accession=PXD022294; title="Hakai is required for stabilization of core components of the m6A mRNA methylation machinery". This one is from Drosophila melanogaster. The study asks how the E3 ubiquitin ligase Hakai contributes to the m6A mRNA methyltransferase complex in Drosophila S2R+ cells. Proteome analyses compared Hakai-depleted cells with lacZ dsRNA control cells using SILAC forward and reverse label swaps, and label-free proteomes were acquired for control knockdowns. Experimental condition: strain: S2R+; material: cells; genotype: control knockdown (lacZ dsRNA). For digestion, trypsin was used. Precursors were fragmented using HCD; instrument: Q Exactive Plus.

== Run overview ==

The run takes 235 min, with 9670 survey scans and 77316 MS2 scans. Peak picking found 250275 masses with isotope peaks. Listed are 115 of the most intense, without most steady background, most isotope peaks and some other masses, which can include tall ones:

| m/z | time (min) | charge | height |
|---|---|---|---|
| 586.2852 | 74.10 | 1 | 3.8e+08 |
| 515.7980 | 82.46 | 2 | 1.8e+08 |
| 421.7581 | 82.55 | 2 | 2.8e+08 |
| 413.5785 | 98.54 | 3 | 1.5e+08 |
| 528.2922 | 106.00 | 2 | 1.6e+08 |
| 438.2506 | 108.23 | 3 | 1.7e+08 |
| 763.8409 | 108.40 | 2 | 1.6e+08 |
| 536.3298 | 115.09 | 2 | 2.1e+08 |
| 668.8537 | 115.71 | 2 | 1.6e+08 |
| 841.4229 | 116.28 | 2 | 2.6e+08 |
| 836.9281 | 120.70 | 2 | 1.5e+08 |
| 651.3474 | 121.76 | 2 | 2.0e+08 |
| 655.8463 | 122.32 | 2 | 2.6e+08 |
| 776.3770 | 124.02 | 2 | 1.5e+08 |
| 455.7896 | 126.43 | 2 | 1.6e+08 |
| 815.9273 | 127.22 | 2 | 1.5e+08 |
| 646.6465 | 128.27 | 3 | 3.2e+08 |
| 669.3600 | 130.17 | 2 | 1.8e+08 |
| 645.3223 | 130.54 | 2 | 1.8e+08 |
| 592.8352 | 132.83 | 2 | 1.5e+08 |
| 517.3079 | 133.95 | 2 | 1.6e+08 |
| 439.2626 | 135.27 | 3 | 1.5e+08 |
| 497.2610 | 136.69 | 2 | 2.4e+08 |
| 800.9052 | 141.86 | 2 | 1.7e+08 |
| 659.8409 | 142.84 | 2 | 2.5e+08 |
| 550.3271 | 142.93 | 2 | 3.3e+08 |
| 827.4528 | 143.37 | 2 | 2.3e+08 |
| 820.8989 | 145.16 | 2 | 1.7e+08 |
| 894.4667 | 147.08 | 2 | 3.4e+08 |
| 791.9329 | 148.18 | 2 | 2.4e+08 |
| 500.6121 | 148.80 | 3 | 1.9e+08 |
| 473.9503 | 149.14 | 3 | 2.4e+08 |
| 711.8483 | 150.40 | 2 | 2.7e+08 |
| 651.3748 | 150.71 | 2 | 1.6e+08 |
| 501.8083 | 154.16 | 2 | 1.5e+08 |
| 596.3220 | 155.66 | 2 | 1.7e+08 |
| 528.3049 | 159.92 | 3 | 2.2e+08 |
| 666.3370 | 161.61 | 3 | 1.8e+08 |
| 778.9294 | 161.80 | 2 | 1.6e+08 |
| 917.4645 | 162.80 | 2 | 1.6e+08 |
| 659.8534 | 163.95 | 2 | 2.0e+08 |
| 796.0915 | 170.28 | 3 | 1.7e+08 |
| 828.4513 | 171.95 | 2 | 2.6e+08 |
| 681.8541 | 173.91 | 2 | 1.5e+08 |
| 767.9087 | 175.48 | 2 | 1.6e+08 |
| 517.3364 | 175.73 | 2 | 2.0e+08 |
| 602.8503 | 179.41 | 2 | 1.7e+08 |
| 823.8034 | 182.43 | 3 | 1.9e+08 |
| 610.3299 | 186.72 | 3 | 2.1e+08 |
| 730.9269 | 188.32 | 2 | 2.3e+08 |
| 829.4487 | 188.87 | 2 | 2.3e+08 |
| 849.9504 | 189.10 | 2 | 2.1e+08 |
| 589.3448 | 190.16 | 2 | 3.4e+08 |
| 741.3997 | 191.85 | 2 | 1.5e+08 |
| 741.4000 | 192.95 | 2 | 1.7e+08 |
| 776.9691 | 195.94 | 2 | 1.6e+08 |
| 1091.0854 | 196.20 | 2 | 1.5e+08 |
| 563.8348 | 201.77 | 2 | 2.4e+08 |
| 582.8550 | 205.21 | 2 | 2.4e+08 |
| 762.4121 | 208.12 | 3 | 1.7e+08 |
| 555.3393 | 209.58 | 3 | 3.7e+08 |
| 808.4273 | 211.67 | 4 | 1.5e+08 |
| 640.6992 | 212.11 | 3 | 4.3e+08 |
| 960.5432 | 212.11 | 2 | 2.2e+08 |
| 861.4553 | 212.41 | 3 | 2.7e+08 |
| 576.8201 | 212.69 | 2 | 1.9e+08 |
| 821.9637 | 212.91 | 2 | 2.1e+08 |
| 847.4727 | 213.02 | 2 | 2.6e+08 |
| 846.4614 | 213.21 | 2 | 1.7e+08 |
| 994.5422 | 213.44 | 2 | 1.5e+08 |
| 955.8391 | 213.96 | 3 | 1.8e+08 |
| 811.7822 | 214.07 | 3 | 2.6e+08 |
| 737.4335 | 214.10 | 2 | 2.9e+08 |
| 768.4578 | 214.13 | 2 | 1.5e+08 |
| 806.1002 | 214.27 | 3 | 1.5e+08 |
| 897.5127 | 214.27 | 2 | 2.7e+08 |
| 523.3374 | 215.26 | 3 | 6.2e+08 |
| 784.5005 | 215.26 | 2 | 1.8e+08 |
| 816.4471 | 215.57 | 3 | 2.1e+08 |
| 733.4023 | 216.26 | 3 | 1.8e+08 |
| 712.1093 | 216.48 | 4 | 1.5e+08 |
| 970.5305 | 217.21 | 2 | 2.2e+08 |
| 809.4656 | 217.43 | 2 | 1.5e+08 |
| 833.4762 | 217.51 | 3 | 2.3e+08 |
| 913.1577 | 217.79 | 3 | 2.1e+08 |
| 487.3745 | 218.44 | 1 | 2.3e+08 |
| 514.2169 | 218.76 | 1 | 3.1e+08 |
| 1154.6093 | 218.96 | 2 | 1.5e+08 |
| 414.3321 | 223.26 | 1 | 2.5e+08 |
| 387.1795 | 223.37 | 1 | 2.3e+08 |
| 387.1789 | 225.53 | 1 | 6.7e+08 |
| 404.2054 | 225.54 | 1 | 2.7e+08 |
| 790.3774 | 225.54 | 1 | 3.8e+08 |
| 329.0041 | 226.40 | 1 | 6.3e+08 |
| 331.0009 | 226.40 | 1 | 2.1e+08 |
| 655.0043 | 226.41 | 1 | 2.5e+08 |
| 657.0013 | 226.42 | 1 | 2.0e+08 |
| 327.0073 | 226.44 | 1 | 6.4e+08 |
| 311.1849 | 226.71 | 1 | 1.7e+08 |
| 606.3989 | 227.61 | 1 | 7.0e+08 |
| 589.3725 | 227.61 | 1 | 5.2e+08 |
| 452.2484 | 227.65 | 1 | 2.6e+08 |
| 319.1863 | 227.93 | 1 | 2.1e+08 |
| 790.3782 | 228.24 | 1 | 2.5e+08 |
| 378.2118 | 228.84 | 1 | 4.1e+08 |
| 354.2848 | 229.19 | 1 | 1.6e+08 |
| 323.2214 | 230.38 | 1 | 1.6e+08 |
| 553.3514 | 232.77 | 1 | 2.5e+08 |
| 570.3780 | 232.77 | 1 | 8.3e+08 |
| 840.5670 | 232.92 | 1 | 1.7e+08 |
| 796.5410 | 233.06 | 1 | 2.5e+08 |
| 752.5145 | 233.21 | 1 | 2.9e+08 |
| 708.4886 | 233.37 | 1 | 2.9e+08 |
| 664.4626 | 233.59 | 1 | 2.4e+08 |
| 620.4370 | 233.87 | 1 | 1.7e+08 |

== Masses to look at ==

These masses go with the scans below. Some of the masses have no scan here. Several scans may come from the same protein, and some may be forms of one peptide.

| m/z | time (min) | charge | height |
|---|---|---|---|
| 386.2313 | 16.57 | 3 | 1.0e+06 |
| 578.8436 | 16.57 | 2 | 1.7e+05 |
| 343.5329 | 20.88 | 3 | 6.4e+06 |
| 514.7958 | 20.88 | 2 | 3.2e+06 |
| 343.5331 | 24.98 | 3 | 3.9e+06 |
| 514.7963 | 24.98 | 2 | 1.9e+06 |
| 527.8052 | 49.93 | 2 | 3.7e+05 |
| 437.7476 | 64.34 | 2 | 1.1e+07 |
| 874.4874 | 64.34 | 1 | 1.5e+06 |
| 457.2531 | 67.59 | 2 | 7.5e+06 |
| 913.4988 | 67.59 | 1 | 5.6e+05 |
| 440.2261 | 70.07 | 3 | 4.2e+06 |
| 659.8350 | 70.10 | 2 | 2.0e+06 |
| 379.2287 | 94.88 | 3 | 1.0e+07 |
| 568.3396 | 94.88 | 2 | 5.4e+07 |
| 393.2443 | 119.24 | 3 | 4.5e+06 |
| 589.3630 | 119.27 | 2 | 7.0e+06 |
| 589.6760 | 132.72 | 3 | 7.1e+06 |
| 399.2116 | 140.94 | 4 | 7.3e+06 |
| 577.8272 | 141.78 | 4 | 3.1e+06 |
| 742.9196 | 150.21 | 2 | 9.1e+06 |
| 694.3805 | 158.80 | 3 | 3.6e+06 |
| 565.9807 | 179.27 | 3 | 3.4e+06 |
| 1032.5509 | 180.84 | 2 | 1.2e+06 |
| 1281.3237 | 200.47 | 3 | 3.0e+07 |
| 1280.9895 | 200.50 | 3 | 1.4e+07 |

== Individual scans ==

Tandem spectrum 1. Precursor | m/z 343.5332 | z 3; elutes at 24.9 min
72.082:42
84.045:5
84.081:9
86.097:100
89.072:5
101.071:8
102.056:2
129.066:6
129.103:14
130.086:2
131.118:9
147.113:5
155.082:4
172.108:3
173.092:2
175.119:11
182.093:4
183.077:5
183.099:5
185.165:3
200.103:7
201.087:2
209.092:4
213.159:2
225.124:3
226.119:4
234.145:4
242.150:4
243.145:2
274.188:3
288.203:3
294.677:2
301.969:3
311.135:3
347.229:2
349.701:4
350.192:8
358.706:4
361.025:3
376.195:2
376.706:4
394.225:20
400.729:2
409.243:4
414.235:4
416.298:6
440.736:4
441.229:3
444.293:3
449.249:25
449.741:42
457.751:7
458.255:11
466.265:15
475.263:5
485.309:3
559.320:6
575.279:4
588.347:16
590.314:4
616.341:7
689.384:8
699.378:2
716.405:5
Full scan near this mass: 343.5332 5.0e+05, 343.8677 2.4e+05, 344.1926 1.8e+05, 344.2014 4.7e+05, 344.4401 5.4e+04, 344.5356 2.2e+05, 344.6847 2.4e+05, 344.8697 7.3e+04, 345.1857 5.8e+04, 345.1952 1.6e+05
Match: IQAQGDKIR [confident, 99%]
Labelled peaks: Q-NH3 immonium 84.045 | K-NH3 immonium 84.081 | L/I immonium 86.097 | Q immonium 101.071 | int(QA-CO) 172.108 | y1 175.119 | int(QA) 200.103 | b2-NH3 225.124 | b2 242.150 | y2 288.203 | y5²⁺ 294.677 | y6-H2O²⁺ 349.701 | y6-NH3²⁺ 350.192 | y6²⁺ 358.706 | y7²⁺ 394.225 | int(GDKI) 414.235 | y3 416.298 | y8-H2O²⁺ 449.249 | y8-NH3²⁺ 449.741 | y8²⁺ 458.255 | y5 588.347 | y6-NH3 699.378 | y6 716.405

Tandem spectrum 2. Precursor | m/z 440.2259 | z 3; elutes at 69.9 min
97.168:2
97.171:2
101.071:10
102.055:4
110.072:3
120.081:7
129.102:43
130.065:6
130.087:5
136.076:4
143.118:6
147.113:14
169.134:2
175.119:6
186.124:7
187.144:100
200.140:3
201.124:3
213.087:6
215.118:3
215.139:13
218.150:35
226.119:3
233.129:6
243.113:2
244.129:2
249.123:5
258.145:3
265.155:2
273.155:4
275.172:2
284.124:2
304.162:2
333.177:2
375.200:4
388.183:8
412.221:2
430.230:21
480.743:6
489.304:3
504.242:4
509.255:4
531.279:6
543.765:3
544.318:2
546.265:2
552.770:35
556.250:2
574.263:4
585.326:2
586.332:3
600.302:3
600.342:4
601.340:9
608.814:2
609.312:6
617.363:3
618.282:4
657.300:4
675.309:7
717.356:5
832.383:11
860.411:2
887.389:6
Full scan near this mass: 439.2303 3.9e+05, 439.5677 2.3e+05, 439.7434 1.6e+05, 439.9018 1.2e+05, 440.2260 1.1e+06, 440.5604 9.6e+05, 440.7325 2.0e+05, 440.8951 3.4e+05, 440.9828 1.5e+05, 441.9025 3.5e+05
Match: TLSGKDWTPDAK [confident, 99%]
Labelled peaks: y1-H2O 129.102 | y1-NH3 130.087 | y1 147.113 | int(GK) 186.124 | a2 187.144 | y2-H2O 200.140 | y2-NH3 201.124 | int(PD) 213.087 | b2 215.139 | y2 218.150 | int(KD) 244.129 | int(LSG) 258.145 | int(SGK) 273.155 | int(PDA) 284.124 | y3 333.177 | int(SGKD) 388.183 | y4-H2O 412.221 | y4 430.230 | y8²⁺ 480.743 | y9²⁺ 509.255 | y5 531.279 | y10-H2O²⁺ 543.765 | y10²⁺ 552.770 | y11-H2O²⁺ 600.302 | y11²⁺ 609.312 | y6 717.356 | y7 832.383

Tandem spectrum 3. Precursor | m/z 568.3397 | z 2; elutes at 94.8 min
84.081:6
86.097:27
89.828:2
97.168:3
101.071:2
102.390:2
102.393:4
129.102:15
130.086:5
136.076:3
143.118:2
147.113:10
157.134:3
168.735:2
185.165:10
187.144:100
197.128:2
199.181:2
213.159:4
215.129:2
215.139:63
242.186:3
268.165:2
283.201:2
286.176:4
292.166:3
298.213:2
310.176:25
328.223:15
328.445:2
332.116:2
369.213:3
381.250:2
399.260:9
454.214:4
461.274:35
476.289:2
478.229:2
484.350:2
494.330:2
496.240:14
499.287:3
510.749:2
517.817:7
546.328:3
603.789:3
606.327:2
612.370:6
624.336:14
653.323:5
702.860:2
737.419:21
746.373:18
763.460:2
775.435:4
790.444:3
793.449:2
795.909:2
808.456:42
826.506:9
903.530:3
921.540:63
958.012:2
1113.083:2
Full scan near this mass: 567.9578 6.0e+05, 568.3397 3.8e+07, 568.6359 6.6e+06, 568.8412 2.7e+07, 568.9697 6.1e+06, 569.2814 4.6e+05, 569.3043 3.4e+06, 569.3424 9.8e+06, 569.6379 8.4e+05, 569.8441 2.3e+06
Match: TLLALKGEYK [confident, 99%]
Labelled peaks: K-NH3 immonium 84.081 | L/I immonium 86.097 | y1-H2O 129.102 | y1-NH3 130.086 | Y immonium 136.076 | y1 147.113 | a2 187.144 | b2-H2O 197.128 | b2 215.139 | int(LK) 242.186 | y2-H2O 292.166 | int(LLA) 298.213 | y2 310.176 | b3 328.223 | y6²⁺ 369.213 | b4-H2O 381.250 | b4 399.260 | y8²⁺ 461.274 | y4-H2O 478.229 | b5-H2O 494.330 | y4 496.240 | y9²⁺ 517.817 | y5-H2O 606.327 | y5 624.336 | y6 737.419 | y7-H2O 790.444 | y7 808.456 | b8 826.506 | y8-H2O 903.530 | y8 921.540

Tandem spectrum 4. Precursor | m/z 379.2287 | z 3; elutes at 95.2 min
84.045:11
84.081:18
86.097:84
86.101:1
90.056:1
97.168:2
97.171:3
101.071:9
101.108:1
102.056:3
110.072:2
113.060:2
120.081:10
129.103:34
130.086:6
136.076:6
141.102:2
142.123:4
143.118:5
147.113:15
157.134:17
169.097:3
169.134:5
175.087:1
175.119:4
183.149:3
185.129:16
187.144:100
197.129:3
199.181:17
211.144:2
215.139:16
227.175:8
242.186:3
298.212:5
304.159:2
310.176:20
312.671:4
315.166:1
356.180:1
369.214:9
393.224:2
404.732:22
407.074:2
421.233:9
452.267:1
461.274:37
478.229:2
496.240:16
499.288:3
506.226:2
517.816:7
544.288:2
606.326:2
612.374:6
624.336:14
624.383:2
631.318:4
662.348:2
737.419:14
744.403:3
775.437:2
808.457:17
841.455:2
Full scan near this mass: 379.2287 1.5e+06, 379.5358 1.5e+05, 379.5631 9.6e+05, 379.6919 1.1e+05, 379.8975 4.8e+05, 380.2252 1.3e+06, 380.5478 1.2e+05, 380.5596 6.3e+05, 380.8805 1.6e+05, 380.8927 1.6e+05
Same neutral mass as scan 3, at another charge and at about the same time. Recurring here: that scan's y2, y4, y5, y6, y6²⁺, y7, y8²⁺ and y9²⁺.
Match: TLLALKGEYK [confident, 99%]
Labelled peaks: E-H2O immonium 84.045 | K-NH3 immonium 84.081 | L/I immonium 86.097 | K immonium 101.108 | E immonium 102.056 | y1-H2O 129.103 | y1-NH3 130.086 | Y immonium 136.076 | y1 147.113 | int(LA-CO) 157.134 | int(LA) 185.129 | a2 187.144 | b2-H2O 197.129 | int(LL-CO) 199.181 | b2 215.139 | int(LL) 227.175 | int(LK) 242.186 | int(LLA) 298.212 | y5-NH3²⁺ 304.159 | y2 310.176 | y5²⁺ 312.671 | int(KGE) 315.166 | y6²⁺ 369.214 | y7²⁺ 404.732 | y8-H2O²⁺ 452.267 | y8²⁺ 461.274 | y4-H2O 478.229 | y4 496.240 | y9²⁺ 517.816 | y5-H2O 606.326 | y5 624.336 | y6 737.419 | y7 808.457

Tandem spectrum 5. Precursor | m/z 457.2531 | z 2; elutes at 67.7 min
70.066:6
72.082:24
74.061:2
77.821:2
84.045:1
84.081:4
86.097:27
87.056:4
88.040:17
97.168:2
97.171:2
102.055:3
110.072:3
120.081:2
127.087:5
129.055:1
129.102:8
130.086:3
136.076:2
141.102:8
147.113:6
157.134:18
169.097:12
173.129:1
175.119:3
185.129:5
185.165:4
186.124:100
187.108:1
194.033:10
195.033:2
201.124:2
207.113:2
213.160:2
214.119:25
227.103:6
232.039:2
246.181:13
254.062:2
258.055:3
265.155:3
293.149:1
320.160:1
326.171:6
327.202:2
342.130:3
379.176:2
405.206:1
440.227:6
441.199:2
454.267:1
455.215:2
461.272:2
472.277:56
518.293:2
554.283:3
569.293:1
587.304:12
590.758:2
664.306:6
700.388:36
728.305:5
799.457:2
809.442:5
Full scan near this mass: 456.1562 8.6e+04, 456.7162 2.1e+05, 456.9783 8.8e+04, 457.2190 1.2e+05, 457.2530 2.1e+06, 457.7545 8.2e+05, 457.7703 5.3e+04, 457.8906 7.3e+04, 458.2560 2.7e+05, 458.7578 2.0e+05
Match: NVIDPEVK [confident, 99%]
Labelled peaks: P immonium 70.066 | V immonium 72.082 | E-H2O immonium 84.045 | K-NH3 immonium 84.081 | L/I immonium 86.097 | a1 87.056 | D immonium 88.040 | E immonium 102.055 | y1-H2O 129.102 | y1-NH3 130.086 | y1 147.113 | int(VI-CO) 185.165 | a2 186.124 | int(VI) 213.160 | b2 214.119 | int(PE) 227.103 | y2 246.181 | int(IDP) 326.171 | b3 327.202 | int(DPE) 342.130 | int(DPEV) 441.199 | y4-H2O 454.267 | int(IDPE) 455.215 | y4 472.277 | y5-H2O 569.293 | y5 587.304 | y6 700.388 | y7 799.457

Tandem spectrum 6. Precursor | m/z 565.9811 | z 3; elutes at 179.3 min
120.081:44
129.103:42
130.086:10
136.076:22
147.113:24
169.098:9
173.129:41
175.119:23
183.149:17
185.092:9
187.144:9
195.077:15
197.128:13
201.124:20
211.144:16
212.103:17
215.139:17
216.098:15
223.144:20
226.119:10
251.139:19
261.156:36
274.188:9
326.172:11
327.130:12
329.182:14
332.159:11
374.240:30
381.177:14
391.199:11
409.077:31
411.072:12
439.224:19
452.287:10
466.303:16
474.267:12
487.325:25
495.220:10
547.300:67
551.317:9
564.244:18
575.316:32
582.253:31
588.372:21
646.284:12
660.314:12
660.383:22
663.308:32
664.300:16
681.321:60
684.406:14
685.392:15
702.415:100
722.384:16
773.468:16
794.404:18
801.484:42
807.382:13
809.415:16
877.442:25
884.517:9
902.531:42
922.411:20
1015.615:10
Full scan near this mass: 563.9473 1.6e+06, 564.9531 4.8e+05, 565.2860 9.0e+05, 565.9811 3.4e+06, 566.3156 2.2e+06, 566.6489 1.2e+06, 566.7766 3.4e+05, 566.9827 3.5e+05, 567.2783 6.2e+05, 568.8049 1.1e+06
Match: NPDPASVLTVNTLLNK [confident, 99%]
Labelled peaks: y1-H2O 129.103 | y1-NH3 130.086 | y1 147.113 | int(PA) 169.098 | int(TV-CO) 173.129 | int(LT-CO) 187.144 | b2-NH3 195.077 | int(LT-H2O) 197.128 | int(TV) 201.124 | b2 212.103 | int(LT) 215.139 | int(NT) 216.098 | y2 261.156 | b3 327.130 | int(NTL) 329.182 | y3 374.240 | int(PDPA) 381.177 | y4 487.325 | b5 495.220 | b6-H2O 564.244 | b6 582.253 | y5 588.372 | b7-H2O 663.308 | b7-NH3 664.300 | b7 681.321 | y6-H2O 684.406 | y6-NH3 685.392 | y6 702.415 | b8 794.404 | y7 801.484 | b9-H2O 877.442 | y8-H2O 884.517 | y8 902.531 | y9 1015.615

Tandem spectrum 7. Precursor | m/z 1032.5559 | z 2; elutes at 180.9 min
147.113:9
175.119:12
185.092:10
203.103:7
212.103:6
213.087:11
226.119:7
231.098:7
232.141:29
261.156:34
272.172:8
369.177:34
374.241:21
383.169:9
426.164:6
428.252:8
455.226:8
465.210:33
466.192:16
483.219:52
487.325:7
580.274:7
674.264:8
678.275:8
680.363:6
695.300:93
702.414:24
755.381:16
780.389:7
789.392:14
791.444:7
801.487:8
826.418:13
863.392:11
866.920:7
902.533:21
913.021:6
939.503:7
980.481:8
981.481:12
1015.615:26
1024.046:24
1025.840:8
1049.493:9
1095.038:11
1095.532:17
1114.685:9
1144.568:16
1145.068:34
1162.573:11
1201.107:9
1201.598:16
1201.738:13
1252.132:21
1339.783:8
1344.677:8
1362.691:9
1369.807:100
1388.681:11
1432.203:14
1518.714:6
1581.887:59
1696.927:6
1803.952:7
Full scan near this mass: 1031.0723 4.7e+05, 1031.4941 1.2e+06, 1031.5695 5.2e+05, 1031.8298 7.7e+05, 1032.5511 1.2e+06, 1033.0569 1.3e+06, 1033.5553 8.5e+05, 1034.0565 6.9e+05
Against scan 6, this peptide measures about 368.18 Da heavier. Shared peaks include that scan's y1, y2, y3, y4, y6, y7, y8 and y9. Moved by the same mass: scan 6's b2 to 580.274 (b5 here), b3 to 695.300 (b6 here), b5 to 863.392 (b8 here), b7 to 1049.493 (b10 here), b8 to 1162.573 (b11 here).
Match: (pyro)-QEKNPDPASVLTVNTLLNK [confident, 99%]
Labelled peaks: y1 147.113 | int(NP) 212.103 | a2 213.087 | y2 261.156 | b3 369.177 | y3 374.241 | int(LTVN) 428.252 | a4 455.226 | b4-H2O 465.210 | b4-NH3 466.192 | b4 483.219 | y4 487.325 | b5 580.274 | b6-NH3 678.275 | b6 695.300 | y6 702.414 | b15-H2O²⁺ 780.389 | b15²⁺ 789.392 | y15²⁺ 791.444 | y7 801.487 | b8 863.392 | y8 902.533 | y9 1015.615 | precursor-NH3²⁺ 1024.046 | b10 1049.493 | y10 1114.685 | b11-H2O 1144.568 | b11 1162.573 | b13-H2O 1344.677 | b13 1362.691 | y13 1369.807 | y15 1581.887 | b17 1803.952

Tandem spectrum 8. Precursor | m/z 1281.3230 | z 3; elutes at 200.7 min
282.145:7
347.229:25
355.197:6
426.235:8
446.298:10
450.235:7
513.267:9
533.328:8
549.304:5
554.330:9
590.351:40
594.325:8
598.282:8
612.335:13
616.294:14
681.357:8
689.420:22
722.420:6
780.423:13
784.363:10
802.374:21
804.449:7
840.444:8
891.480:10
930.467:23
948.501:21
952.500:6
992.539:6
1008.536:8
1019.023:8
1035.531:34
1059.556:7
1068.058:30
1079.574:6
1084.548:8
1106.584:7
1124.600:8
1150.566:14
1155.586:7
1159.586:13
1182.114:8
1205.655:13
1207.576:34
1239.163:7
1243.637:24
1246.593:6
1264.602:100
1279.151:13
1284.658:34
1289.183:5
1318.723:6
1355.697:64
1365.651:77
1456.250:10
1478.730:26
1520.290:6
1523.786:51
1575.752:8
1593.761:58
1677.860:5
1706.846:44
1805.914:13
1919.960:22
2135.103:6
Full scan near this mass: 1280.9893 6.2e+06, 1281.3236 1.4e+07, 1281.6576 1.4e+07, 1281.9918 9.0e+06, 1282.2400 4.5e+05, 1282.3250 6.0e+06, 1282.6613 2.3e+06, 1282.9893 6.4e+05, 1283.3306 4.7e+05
Match: SLTGQEWKPGTVAPAPTTVNVIDLTGGDSGSDVGSVLSK via the M+1 peak [confident, 99%]
Labelled peaks: y3 347.229 | int(PGTV) 355.197 | int(PGTVA) 426.235 | y4 446.298 | int(PTTVN) 513.267 | y5 533.328 | y6 590.351 | b6-H2O 598.282 | int(PTTVNV) 612.335 | b6 616.294 | y7 689.420 | b7-H2O 784.363 | b7 802.374 | y8 804.449 | y9 891.480 | b8 930.467 | y10 948.501 | b19-H2O²⁺ 952.500 | y11 1035.531 | b21-NH3²⁺ 1059.556 | b21²⁺ 1068.058 | b10 1084.548 | b22²⁺ 1124.600 | y12 1150.566 | y24²⁺ 1159.586 | b23²⁺ 1182.114 | y13 1207.576 | y26²⁺ 1243.637 | y14-H2O 1246.593 | y14 1264.602 | y27²⁺ 1279.151 | b12 1284.658 | b25²⁺ 1289.183 | b13 1355.697 | y15 1365.651 | y31²⁺ 1456.250 | y16 1478.730 | y32²⁺ 1520.290 | b15 1523.786 | y17-H2O 1575.752 | y17 1593.761 | y34²⁺ 1677.860 | y18 1706.846 | y19 1805.914 | y20 1919.960 | b21 2135.103

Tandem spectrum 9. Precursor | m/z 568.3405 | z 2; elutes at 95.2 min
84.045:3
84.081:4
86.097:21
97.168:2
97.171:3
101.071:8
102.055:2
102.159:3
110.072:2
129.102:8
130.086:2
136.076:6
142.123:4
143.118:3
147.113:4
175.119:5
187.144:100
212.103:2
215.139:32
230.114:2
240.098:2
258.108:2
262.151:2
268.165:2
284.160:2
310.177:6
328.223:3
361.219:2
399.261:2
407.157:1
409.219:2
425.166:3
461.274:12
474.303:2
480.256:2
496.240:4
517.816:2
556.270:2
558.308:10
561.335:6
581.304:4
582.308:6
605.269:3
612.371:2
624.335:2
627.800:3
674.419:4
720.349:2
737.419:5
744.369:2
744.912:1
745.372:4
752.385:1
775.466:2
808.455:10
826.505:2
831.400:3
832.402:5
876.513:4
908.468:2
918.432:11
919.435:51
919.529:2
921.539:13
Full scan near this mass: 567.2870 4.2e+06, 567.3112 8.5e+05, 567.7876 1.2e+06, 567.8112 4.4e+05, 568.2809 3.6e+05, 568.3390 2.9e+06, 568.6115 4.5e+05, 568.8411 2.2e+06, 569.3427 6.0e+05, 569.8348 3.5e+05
Same precursor as scan 3 and at about the same time. Shared peaks include that scan's y2, y4, y5, y6, y7, y8, y8²⁺ and y9²⁺.
Match: TLLALKGEYK [confident, 99%]
Labelled peaks: E-H2O immonium 84.045 | K-NH3 immonium 84.081 | L/I immonium 86.097 | E immonium 102.055 | y1-H2O 129.102 | y1-NH3 130.086 | Y immonium 136.076 | y1 147.113 | a2 187.144 | b2 215.139 | y2 310.177 | b3 328.223 | b4 399.261 | y8²⁺ 461.274 | y4 496.240 | y9²⁺ 517.816 | y5 624.335 | y6 737.419 | y7 808.455 | b8 826.505 | y8 921.539
Looks chimeric with: QETTLSLVSR, charge 2, m/z 567.31; its peaks: y1 175.119 | b2 258.108 | y2 262.151 | y3 361.219 | y4 474.303 | y5 561.335 | y6 674.419 | y7 775.466 | y8 876.513

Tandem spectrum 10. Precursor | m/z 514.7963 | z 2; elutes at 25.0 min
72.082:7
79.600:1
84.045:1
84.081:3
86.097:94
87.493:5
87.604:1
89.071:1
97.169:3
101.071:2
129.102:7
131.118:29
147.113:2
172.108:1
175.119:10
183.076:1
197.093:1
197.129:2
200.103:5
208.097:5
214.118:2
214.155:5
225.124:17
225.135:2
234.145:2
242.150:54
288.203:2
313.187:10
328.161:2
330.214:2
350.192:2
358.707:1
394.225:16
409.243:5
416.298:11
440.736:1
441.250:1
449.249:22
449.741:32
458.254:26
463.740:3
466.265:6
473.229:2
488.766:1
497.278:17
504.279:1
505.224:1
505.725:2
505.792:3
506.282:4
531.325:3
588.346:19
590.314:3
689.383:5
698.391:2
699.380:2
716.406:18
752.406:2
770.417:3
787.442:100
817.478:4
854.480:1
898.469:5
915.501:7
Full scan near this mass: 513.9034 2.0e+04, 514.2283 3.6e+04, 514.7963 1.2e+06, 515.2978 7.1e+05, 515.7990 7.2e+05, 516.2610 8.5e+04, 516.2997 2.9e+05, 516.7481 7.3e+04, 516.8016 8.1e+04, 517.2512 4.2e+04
Same neutral mass as scan 1, at another charge and at about the same time. Recurring here: that scan's y1, y2, y3, y5, y6, y6²⁺, y7²⁺ and y8²⁺.
Match: IQAQGDKIR [confident, 99%]
Labelled peaks: Q-NH3 immonium 84.045 | K-NH3 immonium 84.081 | L/I immonium 86.097 | Q immonium 101.071 | int(QA-CO) 172.108 | y1 175.119 | int(QA) 200.103 | a2 214.155 | b2-NH3 225.124 | b2 242.150 | y2 288.203 | b3 313.187 | int(QAQ) 328.161 | y6-NH3²⁺ 350.192 | y6²⁺ 358.707 | y7²⁺ 394.225 | y3 416.298 | b4 441.250 | y8-H2O²⁺ 449.249 | y8-NH3²⁺ 449.741 | y8²⁺ 458.254 | precursor-H2O²⁺ 505.792 | precursor-NH3²⁺ 506.282 | y4 531.325 | y5 588.346 | y6-H2O 698.391 | y6-NH3 699.380 | y6 716.406 | y7-NH3 770.417 | y7 787.442 | b8 854.480 | y8-NH3 898.469 | y8 915.501

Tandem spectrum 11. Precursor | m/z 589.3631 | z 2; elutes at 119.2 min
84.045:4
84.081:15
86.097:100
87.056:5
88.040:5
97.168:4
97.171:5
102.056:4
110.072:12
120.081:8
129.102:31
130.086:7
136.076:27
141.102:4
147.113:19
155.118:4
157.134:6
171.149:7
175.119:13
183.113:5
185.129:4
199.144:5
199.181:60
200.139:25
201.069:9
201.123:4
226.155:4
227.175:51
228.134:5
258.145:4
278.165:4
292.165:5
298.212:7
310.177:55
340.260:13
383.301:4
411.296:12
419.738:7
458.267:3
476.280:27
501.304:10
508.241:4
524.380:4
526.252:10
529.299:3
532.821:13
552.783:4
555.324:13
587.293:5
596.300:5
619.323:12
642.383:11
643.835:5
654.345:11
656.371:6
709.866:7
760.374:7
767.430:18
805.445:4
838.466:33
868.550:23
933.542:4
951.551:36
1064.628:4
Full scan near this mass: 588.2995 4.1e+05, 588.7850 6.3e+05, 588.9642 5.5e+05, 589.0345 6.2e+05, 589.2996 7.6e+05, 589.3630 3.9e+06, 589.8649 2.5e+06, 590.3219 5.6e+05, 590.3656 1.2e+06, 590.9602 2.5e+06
Match: LLLALKTDYK [confident, 99%]
Labelled peaks: K-NH3 immonium 84.081 | L/I immonium 86.097 | D immonium 88.040 | y1-H2O 129.102 | y1-NH3 130.086 | Y immonium 136.076 | y1 147.113 | int(LA-CO) 157.134 | int(LA) 185.129 | a2 199.181 | b2 227.175 | y2-H2O 292.165 | int(LLA) 298.212 | y2 310.177 | b3 340.260 | a4 383.301 | b4 411.296 | y7²⁺ 419.738 | y8²⁺ 476.280 | y4-H2O 508.241 | b5 524.380 | y4 526.252 | y9²⁺ 532.821 | y5 654.345 | y6 767.430 | y7 838.466 | b8 868.550 | y8-H2O 933.542 | y8 951.551 | y9 1064.628

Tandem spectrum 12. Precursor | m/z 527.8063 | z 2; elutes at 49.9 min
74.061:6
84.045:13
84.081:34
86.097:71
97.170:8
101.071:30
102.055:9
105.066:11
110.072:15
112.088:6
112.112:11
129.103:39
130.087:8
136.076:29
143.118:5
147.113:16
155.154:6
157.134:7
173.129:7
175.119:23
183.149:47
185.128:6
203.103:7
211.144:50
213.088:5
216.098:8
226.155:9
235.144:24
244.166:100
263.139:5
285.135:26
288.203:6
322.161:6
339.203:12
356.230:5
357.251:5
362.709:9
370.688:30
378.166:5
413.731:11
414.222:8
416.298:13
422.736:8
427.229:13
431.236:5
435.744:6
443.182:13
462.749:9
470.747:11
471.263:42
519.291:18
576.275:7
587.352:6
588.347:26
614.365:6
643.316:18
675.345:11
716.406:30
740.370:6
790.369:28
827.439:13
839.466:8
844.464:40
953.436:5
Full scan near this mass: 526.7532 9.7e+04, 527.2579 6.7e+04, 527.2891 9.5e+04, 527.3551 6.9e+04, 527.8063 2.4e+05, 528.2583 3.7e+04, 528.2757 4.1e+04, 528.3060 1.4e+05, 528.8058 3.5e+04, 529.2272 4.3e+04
Match: no peptide assigned

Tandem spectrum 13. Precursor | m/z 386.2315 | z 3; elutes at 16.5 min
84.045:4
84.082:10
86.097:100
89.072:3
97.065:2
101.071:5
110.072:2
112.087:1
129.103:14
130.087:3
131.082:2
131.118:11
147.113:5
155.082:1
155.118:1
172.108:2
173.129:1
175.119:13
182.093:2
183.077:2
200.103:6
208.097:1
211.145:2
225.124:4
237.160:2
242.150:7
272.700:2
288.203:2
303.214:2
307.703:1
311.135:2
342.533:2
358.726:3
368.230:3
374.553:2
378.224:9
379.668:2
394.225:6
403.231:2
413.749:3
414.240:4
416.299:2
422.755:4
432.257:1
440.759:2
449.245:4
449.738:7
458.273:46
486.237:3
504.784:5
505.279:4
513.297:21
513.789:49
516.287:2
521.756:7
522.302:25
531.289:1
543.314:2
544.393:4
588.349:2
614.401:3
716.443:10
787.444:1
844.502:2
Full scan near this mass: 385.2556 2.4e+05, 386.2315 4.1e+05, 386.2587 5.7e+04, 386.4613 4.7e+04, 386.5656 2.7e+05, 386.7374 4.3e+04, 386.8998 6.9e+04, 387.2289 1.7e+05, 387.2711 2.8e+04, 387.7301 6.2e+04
Against scan 10, this peptide measures about 128.09 Da heavier. The peaks in common include that scan's b2. Shifted by that mass: scan 10's y1 to 303.214 (y2 here), y2 to 416.299 (y3 here), y3 to 544.393 (y4 here), y5 to 716.443 (y6 here), y6 to 844.502 (y7 here).
Match: IQAQGDKIRK [confident, 99%]
Labelled peaks: Q-NH3 immonium 84.045 | K-NH3 immonium 84.082 | L/I immonium 86.097 | Q immonium 101.071 | R-NH3 immonium 112.087 | y1-H2O 129.103 | y1-NH3 130.087 | y1 147.113 | int(QA-CO) 172.108 | int(QA) 200.103 | b2-NH3 225.124 | b2 242.150 | y4²⁺ 272.700 | y2 303.214 | y6²⁺ 358.726 | y7-H2O²⁺ 413.749 | y7-NH3²⁺ 414.240 | y3 416.299 | y7²⁺ 422.755 | y8²⁺ 458.273 | y9-H2O²⁺ 513.297 | y9-NH3²⁺ 513.789 | y9²⁺ 522.302 | y4 544.393 | y6 716.443 | y7 844.502

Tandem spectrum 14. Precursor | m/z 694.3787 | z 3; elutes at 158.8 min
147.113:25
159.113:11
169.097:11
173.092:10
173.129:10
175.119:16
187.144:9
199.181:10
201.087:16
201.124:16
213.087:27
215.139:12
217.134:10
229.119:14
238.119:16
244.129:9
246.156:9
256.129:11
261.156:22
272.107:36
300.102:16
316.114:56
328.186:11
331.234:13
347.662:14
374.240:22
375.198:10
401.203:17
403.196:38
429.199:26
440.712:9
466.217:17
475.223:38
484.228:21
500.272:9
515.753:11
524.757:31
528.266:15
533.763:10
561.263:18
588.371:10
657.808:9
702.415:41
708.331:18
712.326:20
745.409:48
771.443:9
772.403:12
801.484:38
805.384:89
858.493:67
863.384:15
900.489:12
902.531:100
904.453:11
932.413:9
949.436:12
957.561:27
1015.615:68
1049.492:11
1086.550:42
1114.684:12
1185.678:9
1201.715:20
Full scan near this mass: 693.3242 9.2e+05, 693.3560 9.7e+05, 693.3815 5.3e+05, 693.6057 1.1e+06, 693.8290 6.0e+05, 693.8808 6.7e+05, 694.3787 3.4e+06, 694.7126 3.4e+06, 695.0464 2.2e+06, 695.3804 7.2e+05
Against scan 7, the neutral mass is about 17.02 Da heavier. Recurring here: that scan's y1, y2, y3, y6, y7, y8, y9 and y10. Moved by the same mass: scan 7's b6 to 712.326.
Match: QEKNPDPASVLTVNTLLNK [confident, 99%]
Labelled peaks: y1 147.113 | int(PAS-H2O) 238.119 | y2-NH3 244.129 | int(PAS) 256.129 | y2 261.156 | b6-H2O²⁺ 347.662 | y3 374.240 | b8²⁺ 440.712 | b9-H2O²⁺ 475.223 | b9²⁺ 484.228 | b10-H2O²⁺ 524.757 | b10²⁺ 533.763 | y5 588.371 | y6 702.415 | b6 712.326 | y7 801.484 | b8-NH3 863.384 | y8 902.531 | b9-H2O 949.436 | y9 1015.615 | b10-NH3 1049.492 | y10 1114.684 | y11 1201.715
Looks chimeric with: AC(nem)GEEC(nem)VIAIK, charge 2, m/z 693.32; its peaks: b2 300.102 | y3 331.234 | y6 771.443 | y7 900.489 | y9 1086.550

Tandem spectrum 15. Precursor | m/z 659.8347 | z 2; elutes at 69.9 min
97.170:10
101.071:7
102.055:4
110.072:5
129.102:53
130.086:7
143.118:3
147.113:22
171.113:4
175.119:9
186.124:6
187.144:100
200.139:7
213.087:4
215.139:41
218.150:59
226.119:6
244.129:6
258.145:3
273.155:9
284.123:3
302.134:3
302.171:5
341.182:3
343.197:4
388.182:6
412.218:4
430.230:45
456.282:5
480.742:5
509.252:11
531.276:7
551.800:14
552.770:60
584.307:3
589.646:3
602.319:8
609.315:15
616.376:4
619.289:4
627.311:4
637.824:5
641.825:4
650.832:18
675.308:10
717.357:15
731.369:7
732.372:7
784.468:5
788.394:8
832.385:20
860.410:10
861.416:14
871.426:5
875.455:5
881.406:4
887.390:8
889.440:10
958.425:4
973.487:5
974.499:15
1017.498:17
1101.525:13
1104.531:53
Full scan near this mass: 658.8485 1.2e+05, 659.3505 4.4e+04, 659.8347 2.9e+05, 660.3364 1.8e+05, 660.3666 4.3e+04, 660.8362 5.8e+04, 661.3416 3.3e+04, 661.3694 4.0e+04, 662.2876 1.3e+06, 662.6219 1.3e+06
The same neutral mass as scan 2, in a different charge state and at about the same time. Shared peaks include that scan's y4, y5, y6, y7, y8²⁺, y9²⁺, y10²⁺ and y11²⁺.
Match: TLSGKDWTPDAK [confident, 99%]
Labelled peaks: y1-H2O 129.102 | y1-NH3 130.086 | y1 147.113 | int(GK) 186.124 | a2 187.144 | y2-H2O 200.139 | int(PD) 213.087 | b2 215.139 | y2 218.150 | int(KD) 244.129 | int(LSG) 258.145 | int(SGK) 273.155 | int(PDA) 284.123 | b3 302.171 | b4-H2O 341.182 | int(SGKD) 388.182 | y4-H2O 412.218 | y4 430.230 | y8²⁺ 480.742 | y9²⁺ 509.252 | y5 531.276 | y10²⁺ 552.770 | b6-H2O 584.307 | b6 602.319 | y11²⁺ 609.315 | precursor-H2O²⁺ 650.832 | y6 717.357 | b7 788.394 | y7 832.385 | b8-H2O 871.426 | b8 889.440 | y9 1017.498 | b10 1101.525 | y10 1104.531

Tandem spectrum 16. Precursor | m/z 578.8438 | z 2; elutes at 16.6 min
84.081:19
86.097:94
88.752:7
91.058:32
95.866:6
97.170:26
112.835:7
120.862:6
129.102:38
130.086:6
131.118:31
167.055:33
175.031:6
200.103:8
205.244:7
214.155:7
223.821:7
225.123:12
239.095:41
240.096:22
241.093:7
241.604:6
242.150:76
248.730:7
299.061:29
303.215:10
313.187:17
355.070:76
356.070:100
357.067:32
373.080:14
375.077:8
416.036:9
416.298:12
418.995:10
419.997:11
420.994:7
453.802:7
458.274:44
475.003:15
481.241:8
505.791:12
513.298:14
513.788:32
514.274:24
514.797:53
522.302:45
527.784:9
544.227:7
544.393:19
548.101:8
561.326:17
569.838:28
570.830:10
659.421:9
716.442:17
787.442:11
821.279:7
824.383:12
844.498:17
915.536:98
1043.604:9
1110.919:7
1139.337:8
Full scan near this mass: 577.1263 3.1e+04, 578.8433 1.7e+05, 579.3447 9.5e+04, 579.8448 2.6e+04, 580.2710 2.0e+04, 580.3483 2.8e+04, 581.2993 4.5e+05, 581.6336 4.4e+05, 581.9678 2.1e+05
Same neutral mass as scan 13, at another charge and at about the same time. Shared peaks include scan 13's b2, y2, y3, y4, y6, y7, y8²⁺ and y9²⁺.
Match: IQAQGDKIRK [confident, 99%]
Labelled peaks: K-NH3 immonium 84.081 | L/I immonium 86.097 | y1-H2O 129.102 | y1-NH3 130.086 | int(QA) 200.103 | a2 214.155 | b2-NH3 225.123 | b2 242.150 | y2 303.215 | b3 313.187 | y3 416.298 | y8²⁺ 458.274 | b5-NH3 481.241 | b9²⁺ 505.791 | y9-H2O²⁺ 513.298 | y9-NH3²⁺ 513.788 | y9²⁺ 522.302 | y4 544.393 | precursor-H2O²⁺ 569.838 | y5 659.421 | y6 716.442 | y7 844.498 | y8 915.536 | y9 1043.604

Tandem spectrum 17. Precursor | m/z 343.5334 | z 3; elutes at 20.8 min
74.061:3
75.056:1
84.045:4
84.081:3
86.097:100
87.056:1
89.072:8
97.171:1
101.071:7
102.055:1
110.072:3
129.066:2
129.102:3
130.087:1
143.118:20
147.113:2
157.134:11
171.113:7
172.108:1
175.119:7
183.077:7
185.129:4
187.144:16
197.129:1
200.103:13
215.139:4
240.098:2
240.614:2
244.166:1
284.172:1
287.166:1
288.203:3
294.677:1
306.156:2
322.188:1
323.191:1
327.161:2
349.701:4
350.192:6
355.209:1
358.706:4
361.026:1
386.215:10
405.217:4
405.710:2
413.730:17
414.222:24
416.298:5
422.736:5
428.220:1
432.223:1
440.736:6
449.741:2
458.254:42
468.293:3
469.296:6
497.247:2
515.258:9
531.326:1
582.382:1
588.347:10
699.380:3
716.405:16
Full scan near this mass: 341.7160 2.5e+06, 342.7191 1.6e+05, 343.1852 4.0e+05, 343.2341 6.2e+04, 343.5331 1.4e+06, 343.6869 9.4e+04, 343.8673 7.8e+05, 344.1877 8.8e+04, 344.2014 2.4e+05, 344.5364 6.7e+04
Match: IAQQGDKIR [confident, 99%]
Labelled peaks: Q-NH3 immonium 84.045 | K-NH3 immonium 84.081 | L/I immonium 86.097 | Q immonium 101.071 | a2 157.134 | int(AQ-CO) 172.108 | y1 175.119 | b2 185.129 | int(AQ) 200.103 | y2 288.203 | y5²⁺ 294.677 | y6-H2O²⁺ 349.701 | y6-NH3²⁺ 350.192 | y6²⁺ 358.706 | y7-H2O²⁺ 413.730 | y7-NH3²⁺ 414.222 | y3 416.298 | y7²⁺ 422.736 | y8-NH3²⁺ 449.741 | y8²⁺ 458.254 | y4 531.326 | y5 588.347 | y6-NH3 699.380 | y6 716.405

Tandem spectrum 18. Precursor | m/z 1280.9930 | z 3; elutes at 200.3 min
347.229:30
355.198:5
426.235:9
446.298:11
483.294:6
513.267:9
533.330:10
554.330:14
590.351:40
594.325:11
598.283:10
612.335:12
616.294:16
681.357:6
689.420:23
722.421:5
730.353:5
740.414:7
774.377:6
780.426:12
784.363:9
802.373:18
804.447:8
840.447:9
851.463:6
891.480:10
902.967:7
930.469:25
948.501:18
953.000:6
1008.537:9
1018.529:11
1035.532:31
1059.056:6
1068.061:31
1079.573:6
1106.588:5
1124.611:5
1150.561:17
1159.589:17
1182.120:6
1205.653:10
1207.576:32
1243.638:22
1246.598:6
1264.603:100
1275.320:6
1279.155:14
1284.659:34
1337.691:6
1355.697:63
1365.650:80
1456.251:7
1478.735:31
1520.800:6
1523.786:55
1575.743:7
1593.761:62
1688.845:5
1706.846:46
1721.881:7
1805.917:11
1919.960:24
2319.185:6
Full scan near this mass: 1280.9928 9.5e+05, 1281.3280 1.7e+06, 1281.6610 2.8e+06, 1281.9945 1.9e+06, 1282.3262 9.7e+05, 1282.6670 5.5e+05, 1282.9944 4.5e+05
Match: SLTGQEWKPGTVAPAPTTVNVIDLTGGDSGSDVGSVLSK [confident, 99%]
Labelled peaks: y3 347.229 | int(PGTV) 355.198 | int(PGTVA) 426.235 | y4 446.298 | int(PTTVN) 513.267 | y5 533.330 | y6 590.351 | b6-H2O 598.283 | int(PTTVNV) 612.335 | b6 616.294 | y7 689.420 | a7 774.377 | b7-H2O 784.363 | b7 802.373 | y8 804.447 | y9 891.480 | b18-H2O²⁺ 902.967 | b8 930.469 | y10 948.501 | b19-NH3²⁺ 953.000 | b20²⁺ 1018.529 | y11 1035.532 | b21-H2O²⁺ 1059.056 | b21²⁺ 1068.061 | b22²⁺ 1124.611 | y12 1150.561 | y24²⁺ 1159.589 | b23²⁺ 1182.120 | y13 1207.576 | y26²⁺ 1243.638 | y14-H2O 1246.598 | y14 1264.603 | precursor-NH3³⁺ 1275.320 | y27²⁺ 1279.155 | b12 1284.659 | b13-H2O 1337.691 | b13 1355.697 | y15 1365.650 | y31²⁺ 1456.251 | y16 1478.735 | b15 1523.786 | y17-H2O 1575.743 | y17 1593.761 | y18-H2O 1688.845 | y18 1706.846 | b17 1721.881 | y19 1805.917 | y20 1919.960

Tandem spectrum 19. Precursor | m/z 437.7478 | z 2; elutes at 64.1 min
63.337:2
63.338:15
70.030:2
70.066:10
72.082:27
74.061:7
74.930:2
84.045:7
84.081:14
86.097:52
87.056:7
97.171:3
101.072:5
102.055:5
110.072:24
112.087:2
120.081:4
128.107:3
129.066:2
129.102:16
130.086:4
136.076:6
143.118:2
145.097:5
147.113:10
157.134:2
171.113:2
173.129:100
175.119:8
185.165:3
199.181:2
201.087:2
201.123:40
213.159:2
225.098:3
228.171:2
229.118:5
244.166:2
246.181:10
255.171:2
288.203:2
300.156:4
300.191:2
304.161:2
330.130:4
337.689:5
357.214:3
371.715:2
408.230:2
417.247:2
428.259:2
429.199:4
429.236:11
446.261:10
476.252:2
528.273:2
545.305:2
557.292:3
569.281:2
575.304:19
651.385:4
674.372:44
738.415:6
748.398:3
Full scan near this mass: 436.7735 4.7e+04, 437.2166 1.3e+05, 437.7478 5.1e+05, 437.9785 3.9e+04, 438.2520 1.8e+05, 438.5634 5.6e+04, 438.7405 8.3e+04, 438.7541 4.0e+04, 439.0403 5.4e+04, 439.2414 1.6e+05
Match: SLVEAEVK [confident, 99%]
Labelled peaks: V immonium 72.082 | E-H2O immonium 84.045 | K-NH3 immonium 84.081 | L/I immonium 86.097 | E immonium 102.055 | y1-H2O 129.102 | y1-NH3 130.086 | y1 147.113 | a2 173.129 | int(LV-CO) 185.165 | int(EA) 201.087 | b2 201.123 | int(LV) 213.159 | y2-H2O 228.171 | int(VE) 229.118 | y2 246.181 | int(VEA) 300.156 | b3 300.191 | int(EAE) 330.130 | y6²⁺ 337.689 | y3-H2O 357.214 | int(VEAE) 429.199 | b4 429.236 | y4 446.261 | y5-H2O 557.292 | y5 575.304 | y6 674.372

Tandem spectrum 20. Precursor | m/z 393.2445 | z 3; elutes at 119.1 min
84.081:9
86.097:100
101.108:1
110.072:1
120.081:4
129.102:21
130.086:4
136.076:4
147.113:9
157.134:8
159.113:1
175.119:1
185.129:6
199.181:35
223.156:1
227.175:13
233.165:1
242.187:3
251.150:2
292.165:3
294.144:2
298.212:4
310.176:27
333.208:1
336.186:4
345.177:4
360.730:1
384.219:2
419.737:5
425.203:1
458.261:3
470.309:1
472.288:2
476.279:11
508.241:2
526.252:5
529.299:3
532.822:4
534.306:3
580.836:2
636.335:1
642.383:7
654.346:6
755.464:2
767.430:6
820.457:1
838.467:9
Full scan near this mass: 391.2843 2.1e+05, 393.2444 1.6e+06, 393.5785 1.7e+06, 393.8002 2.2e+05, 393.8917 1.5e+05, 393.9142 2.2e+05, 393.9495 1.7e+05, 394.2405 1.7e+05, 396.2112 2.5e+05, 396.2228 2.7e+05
The same neutral mass as scan 11, in a different charge state and at about the same time. Recurring here: that scan's y2, y4, y5, y6, y7, y7²⁺, y8²⁺ and y9²⁺.
Match: LLLALKTDYK [confident, 99%]
Labelled peaks: K-NH3 immonium 84.081 | L/I immonium 86.097 | K immonium 101.108 | y1-H2O 129.102 | y1-NH3 130.086 | Y immonium 136.076 | y1 147.113 | int(LA-CO) 157.134 | int(LA) 185.129 | a2 199.181 | b2 227.175 | int(LK) 242.187 | y2-H2O 292.165 | int(LLA) 298.212 | y2 310.176 | int(KTD) 345.177 | y6²⁺ 384.219 | y7²⁺ 419.737 | y3 425.203 | int(LKTD) 458.261 | y8²⁺ 476.279 | y4-H2O 508.241 | y4 526.252 | y9²⁺ 532.822 | y5-H2O 636.335 | y5 654.346 | y6 767.430 | y7-H2O 820.457 | y7 838.467

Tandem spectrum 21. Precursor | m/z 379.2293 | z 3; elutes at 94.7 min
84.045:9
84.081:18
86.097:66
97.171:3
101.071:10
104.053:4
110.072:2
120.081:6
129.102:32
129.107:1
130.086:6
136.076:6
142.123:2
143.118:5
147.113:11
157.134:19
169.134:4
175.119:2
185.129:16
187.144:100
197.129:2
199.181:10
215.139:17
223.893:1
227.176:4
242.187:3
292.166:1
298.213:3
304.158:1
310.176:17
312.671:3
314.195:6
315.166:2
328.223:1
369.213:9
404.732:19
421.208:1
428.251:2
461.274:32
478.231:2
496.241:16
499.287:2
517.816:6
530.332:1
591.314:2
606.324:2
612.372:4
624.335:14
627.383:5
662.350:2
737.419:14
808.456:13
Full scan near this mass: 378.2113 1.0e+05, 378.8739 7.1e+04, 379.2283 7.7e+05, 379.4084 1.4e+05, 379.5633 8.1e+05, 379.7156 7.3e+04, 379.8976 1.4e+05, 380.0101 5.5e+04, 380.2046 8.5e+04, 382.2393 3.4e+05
The same neutral mass as scan 9, in a different charge state and at about the same time. Shared peaks include scan 9's y1, y2, y4, y5, y6, y7, y8²⁺ and y9²⁺.
Match: TLLALKGEYK [confident, 99%]
Labelled peaks: E-H2O immonium 84.045 | K-NH3 immonium 84.081 | L/I immonium 86.097 | y1-H2O 129.102 | y1-NH3 130.086 | Y immonium 136.076 | y1 147.113 | int(LA-CO) 157.134 | int(LA) 185.129 | a2 187.144 | b2-H2O 197.129 | int(LL-CO) 199.181 | b2 215.139 | int(LL) 227.176 | int(LK) 242.187 | y2-H2O 292.166 | int(LLA) 298.213 | y5-NH3²⁺ 304.158 | y2 310.176 | y5²⁺ 312.671 | int(KGE) 315.166 | b3 328.223 | y6²⁺ 369.213 | y7²⁺ 404.732 | y3-H2O 421.208 | int(LKGE) 428.251 | y8²⁺ 461.274 | y4-H2O 478.231 | y4 496.241 | y9²⁺ 517.816 | y5-H2O 606.324 | y5 624.335 | y6 737.419 | y7 808.456

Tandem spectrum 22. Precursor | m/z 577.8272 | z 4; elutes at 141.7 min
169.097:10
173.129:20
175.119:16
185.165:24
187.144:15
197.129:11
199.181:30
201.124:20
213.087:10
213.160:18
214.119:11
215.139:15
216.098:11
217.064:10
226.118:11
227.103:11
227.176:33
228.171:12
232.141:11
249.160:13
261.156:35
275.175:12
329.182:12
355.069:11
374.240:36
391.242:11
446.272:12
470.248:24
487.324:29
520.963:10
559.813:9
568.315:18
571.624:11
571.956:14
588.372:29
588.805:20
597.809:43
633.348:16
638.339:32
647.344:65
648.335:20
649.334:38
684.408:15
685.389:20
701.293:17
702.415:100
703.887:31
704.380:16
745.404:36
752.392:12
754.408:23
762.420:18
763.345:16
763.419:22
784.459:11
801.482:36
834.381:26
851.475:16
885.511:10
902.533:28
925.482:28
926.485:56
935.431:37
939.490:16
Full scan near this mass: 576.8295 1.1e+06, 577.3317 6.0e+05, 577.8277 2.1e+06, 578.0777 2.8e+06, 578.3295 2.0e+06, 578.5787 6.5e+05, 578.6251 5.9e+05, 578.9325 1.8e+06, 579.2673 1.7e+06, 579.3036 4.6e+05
Against scan 14, this peptide measures about 227.17 Da heavier. The peaks in common include scan 14's y2, y3, y5, y6, y7 and y8. Moved by the same mass, divided by the ion's charge: that scan's b6 to 939.490 (b8 here), b9²⁺ to 597.809 (b11²⁺ here), b10²⁺ to 647.344 (b12²⁺ here).
Match: VKQEKNPDPASVLTVNTLLNK [confident, 99%]
Labelled peaks: int(PA) 169.097 | int(TV-CO) 173.129 | int(VL-CO) 185.165 | int(LT-CO) 187.144 | int(LT-H2O) 197.129 | int(LL-CO) 199.181 | int(TV) 201.124 | int(PD) 213.087 | int(VL) 213.160 | int(VN) 214.119 | int(LT) 215.139 | int(NT) 216.098 | int(LL) 227.176 | b2 228.171 | y2 261.156 | int(NTL) 329.182 | y3 374.240 | b8²⁺ 470.248 | y4 487.324 | y5 588.372 | b11-H2O²⁺ 588.805 | b11²⁺ 597.809 | b12-H2O²⁺ 638.339 | b12²⁺ 647.344 | y6-H2O 684.408 | y6-NH3 685.389 | y6 702.415 | b13²⁺ 703.887 | b14-H2O²⁺ 745.404 | b14²⁺ 754.408 | y7-NH3 784.459 | y7 801.482 | y8-NH3 885.511 | y8 902.533 | b8 939.490

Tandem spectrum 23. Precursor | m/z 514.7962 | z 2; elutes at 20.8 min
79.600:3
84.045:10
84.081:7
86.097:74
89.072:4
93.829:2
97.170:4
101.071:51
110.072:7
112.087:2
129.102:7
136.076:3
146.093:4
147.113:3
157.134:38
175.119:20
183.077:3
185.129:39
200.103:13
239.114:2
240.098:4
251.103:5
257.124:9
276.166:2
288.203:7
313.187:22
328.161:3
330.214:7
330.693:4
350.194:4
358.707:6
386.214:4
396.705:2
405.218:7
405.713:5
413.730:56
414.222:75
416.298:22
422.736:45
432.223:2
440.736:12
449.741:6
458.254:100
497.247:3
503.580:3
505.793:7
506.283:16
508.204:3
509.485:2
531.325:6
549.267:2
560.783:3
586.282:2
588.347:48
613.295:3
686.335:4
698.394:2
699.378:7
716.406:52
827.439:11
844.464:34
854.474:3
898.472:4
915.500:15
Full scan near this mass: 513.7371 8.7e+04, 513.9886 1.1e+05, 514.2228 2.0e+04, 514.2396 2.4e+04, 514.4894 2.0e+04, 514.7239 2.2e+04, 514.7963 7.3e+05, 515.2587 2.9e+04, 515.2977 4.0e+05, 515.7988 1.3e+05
Same neutral mass as scan 17, in a different charge state and at about the same time. Shared peaks include scan 17's y2, y3, y4, y5, y6, y6²⁺, y7²⁺ and y8²⁺.
Match: IAQQGDKIR [confident, 99%]
Labelled peaks: Q-NH3 immonium 84.045 | K-NH3 immonium 84.081 | L/I immonium 86.097 | Q immonium 101.071 | R-NH3 immonium 112.087 | a2 157.134 | y1 175.119 | b2 185.129 | int(AQ) 200.103 | int(QQ) 257.124 | y2 288.203 | b3 313.187 | int(AQQ) 328.161 | y6-NH3²⁺ 350.194 | y6²⁺ 358.707 | y7-H2O²⁺ 413.730 | y7-NH3²⁺ 414.222 | y3 416.298 | y7²⁺ 422.736 | y8-NH3²⁺ 449.741 | y8²⁺ 458.254 | precursor-H2O²⁺ 505.793 | precursor-NH3²⁺ 506.283 | y4 531.325 | y5 588.347 | b6 613.295 | y6-H2O 698.394 | y6-NH3 699.378 | y6 716.406 | y7-NH3 827.439 | y7 844.464 | b8 854.474 | y8-NH3 898.472 | y8 915.500

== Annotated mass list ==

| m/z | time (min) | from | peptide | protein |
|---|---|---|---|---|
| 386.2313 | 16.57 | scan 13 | IQAQGDKIRK | GluProRS |
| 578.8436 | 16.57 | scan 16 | IQAQGDKIRK | GluProRS |
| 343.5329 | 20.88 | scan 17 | IAQQGDKIR | GluProRS |
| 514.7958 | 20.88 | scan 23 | IAQQGDKIR | GluProRS |
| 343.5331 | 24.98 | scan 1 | IQAQGDKIR | GluProRS |
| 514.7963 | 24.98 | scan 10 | IQAQGDKIR | GluProRS |
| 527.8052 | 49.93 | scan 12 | unknown | - |
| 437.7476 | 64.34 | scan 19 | SLVEAEVK | GluProRS |
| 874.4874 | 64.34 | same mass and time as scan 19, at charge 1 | SLVEAEVK | GluProRS |
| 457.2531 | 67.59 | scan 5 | NVIDPEVK | GluProRS |
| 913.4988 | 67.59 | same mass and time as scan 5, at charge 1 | NVIDPEVK | GluProRS |
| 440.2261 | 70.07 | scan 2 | TLSGKDWTPDAK | GluProRS |
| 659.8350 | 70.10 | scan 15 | TLSGKDWTPDAK | GluProRS |
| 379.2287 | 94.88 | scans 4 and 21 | TLLALKGEYK | GluProRS |
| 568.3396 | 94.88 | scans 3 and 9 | TLLALKGEYK | GluProRS |
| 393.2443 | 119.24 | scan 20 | LLLALKTDYK | GluProRS |
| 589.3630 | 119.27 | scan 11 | LLLALKTDYK | GluProRS |
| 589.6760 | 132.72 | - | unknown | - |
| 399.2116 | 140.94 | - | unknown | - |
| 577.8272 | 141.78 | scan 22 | VKQEKNPDPASVLTVNTLLNK | GluProRS |
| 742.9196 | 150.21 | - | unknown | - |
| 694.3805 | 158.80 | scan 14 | QEKNPDPASVLTVNTLLNK | GluProRS |
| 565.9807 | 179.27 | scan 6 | NPDPASVLTVNTLLNK | GluProRS |
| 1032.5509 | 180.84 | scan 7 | (pyro)-QEKNPDPASVLTVNTLLNK | GluProRS |
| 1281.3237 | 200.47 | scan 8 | SLTGQEWKPGTVAPAPTTVNVIDLTGGDSGSDVGSVLSK via the M+1 peak | GluProRS |
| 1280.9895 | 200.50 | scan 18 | SLTGQEWKPGTVAPAPTTVNVIDLTGGDSGSDVGSVLSK | GluProRS |

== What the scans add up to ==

- Scans 1, 2, 3, 4, 5, 6, 7, 8, 9, 10, 11, 13, 14, 15, 16, 17, 18, 19, 20, 21, 22 and 23: 12 peptides of Bifunctional glutamate/proline--tRNA ligase (GluProRS, P28668). These scans cover residues 956-985, 995-1061 and 1070-1099 of its 1714 residues.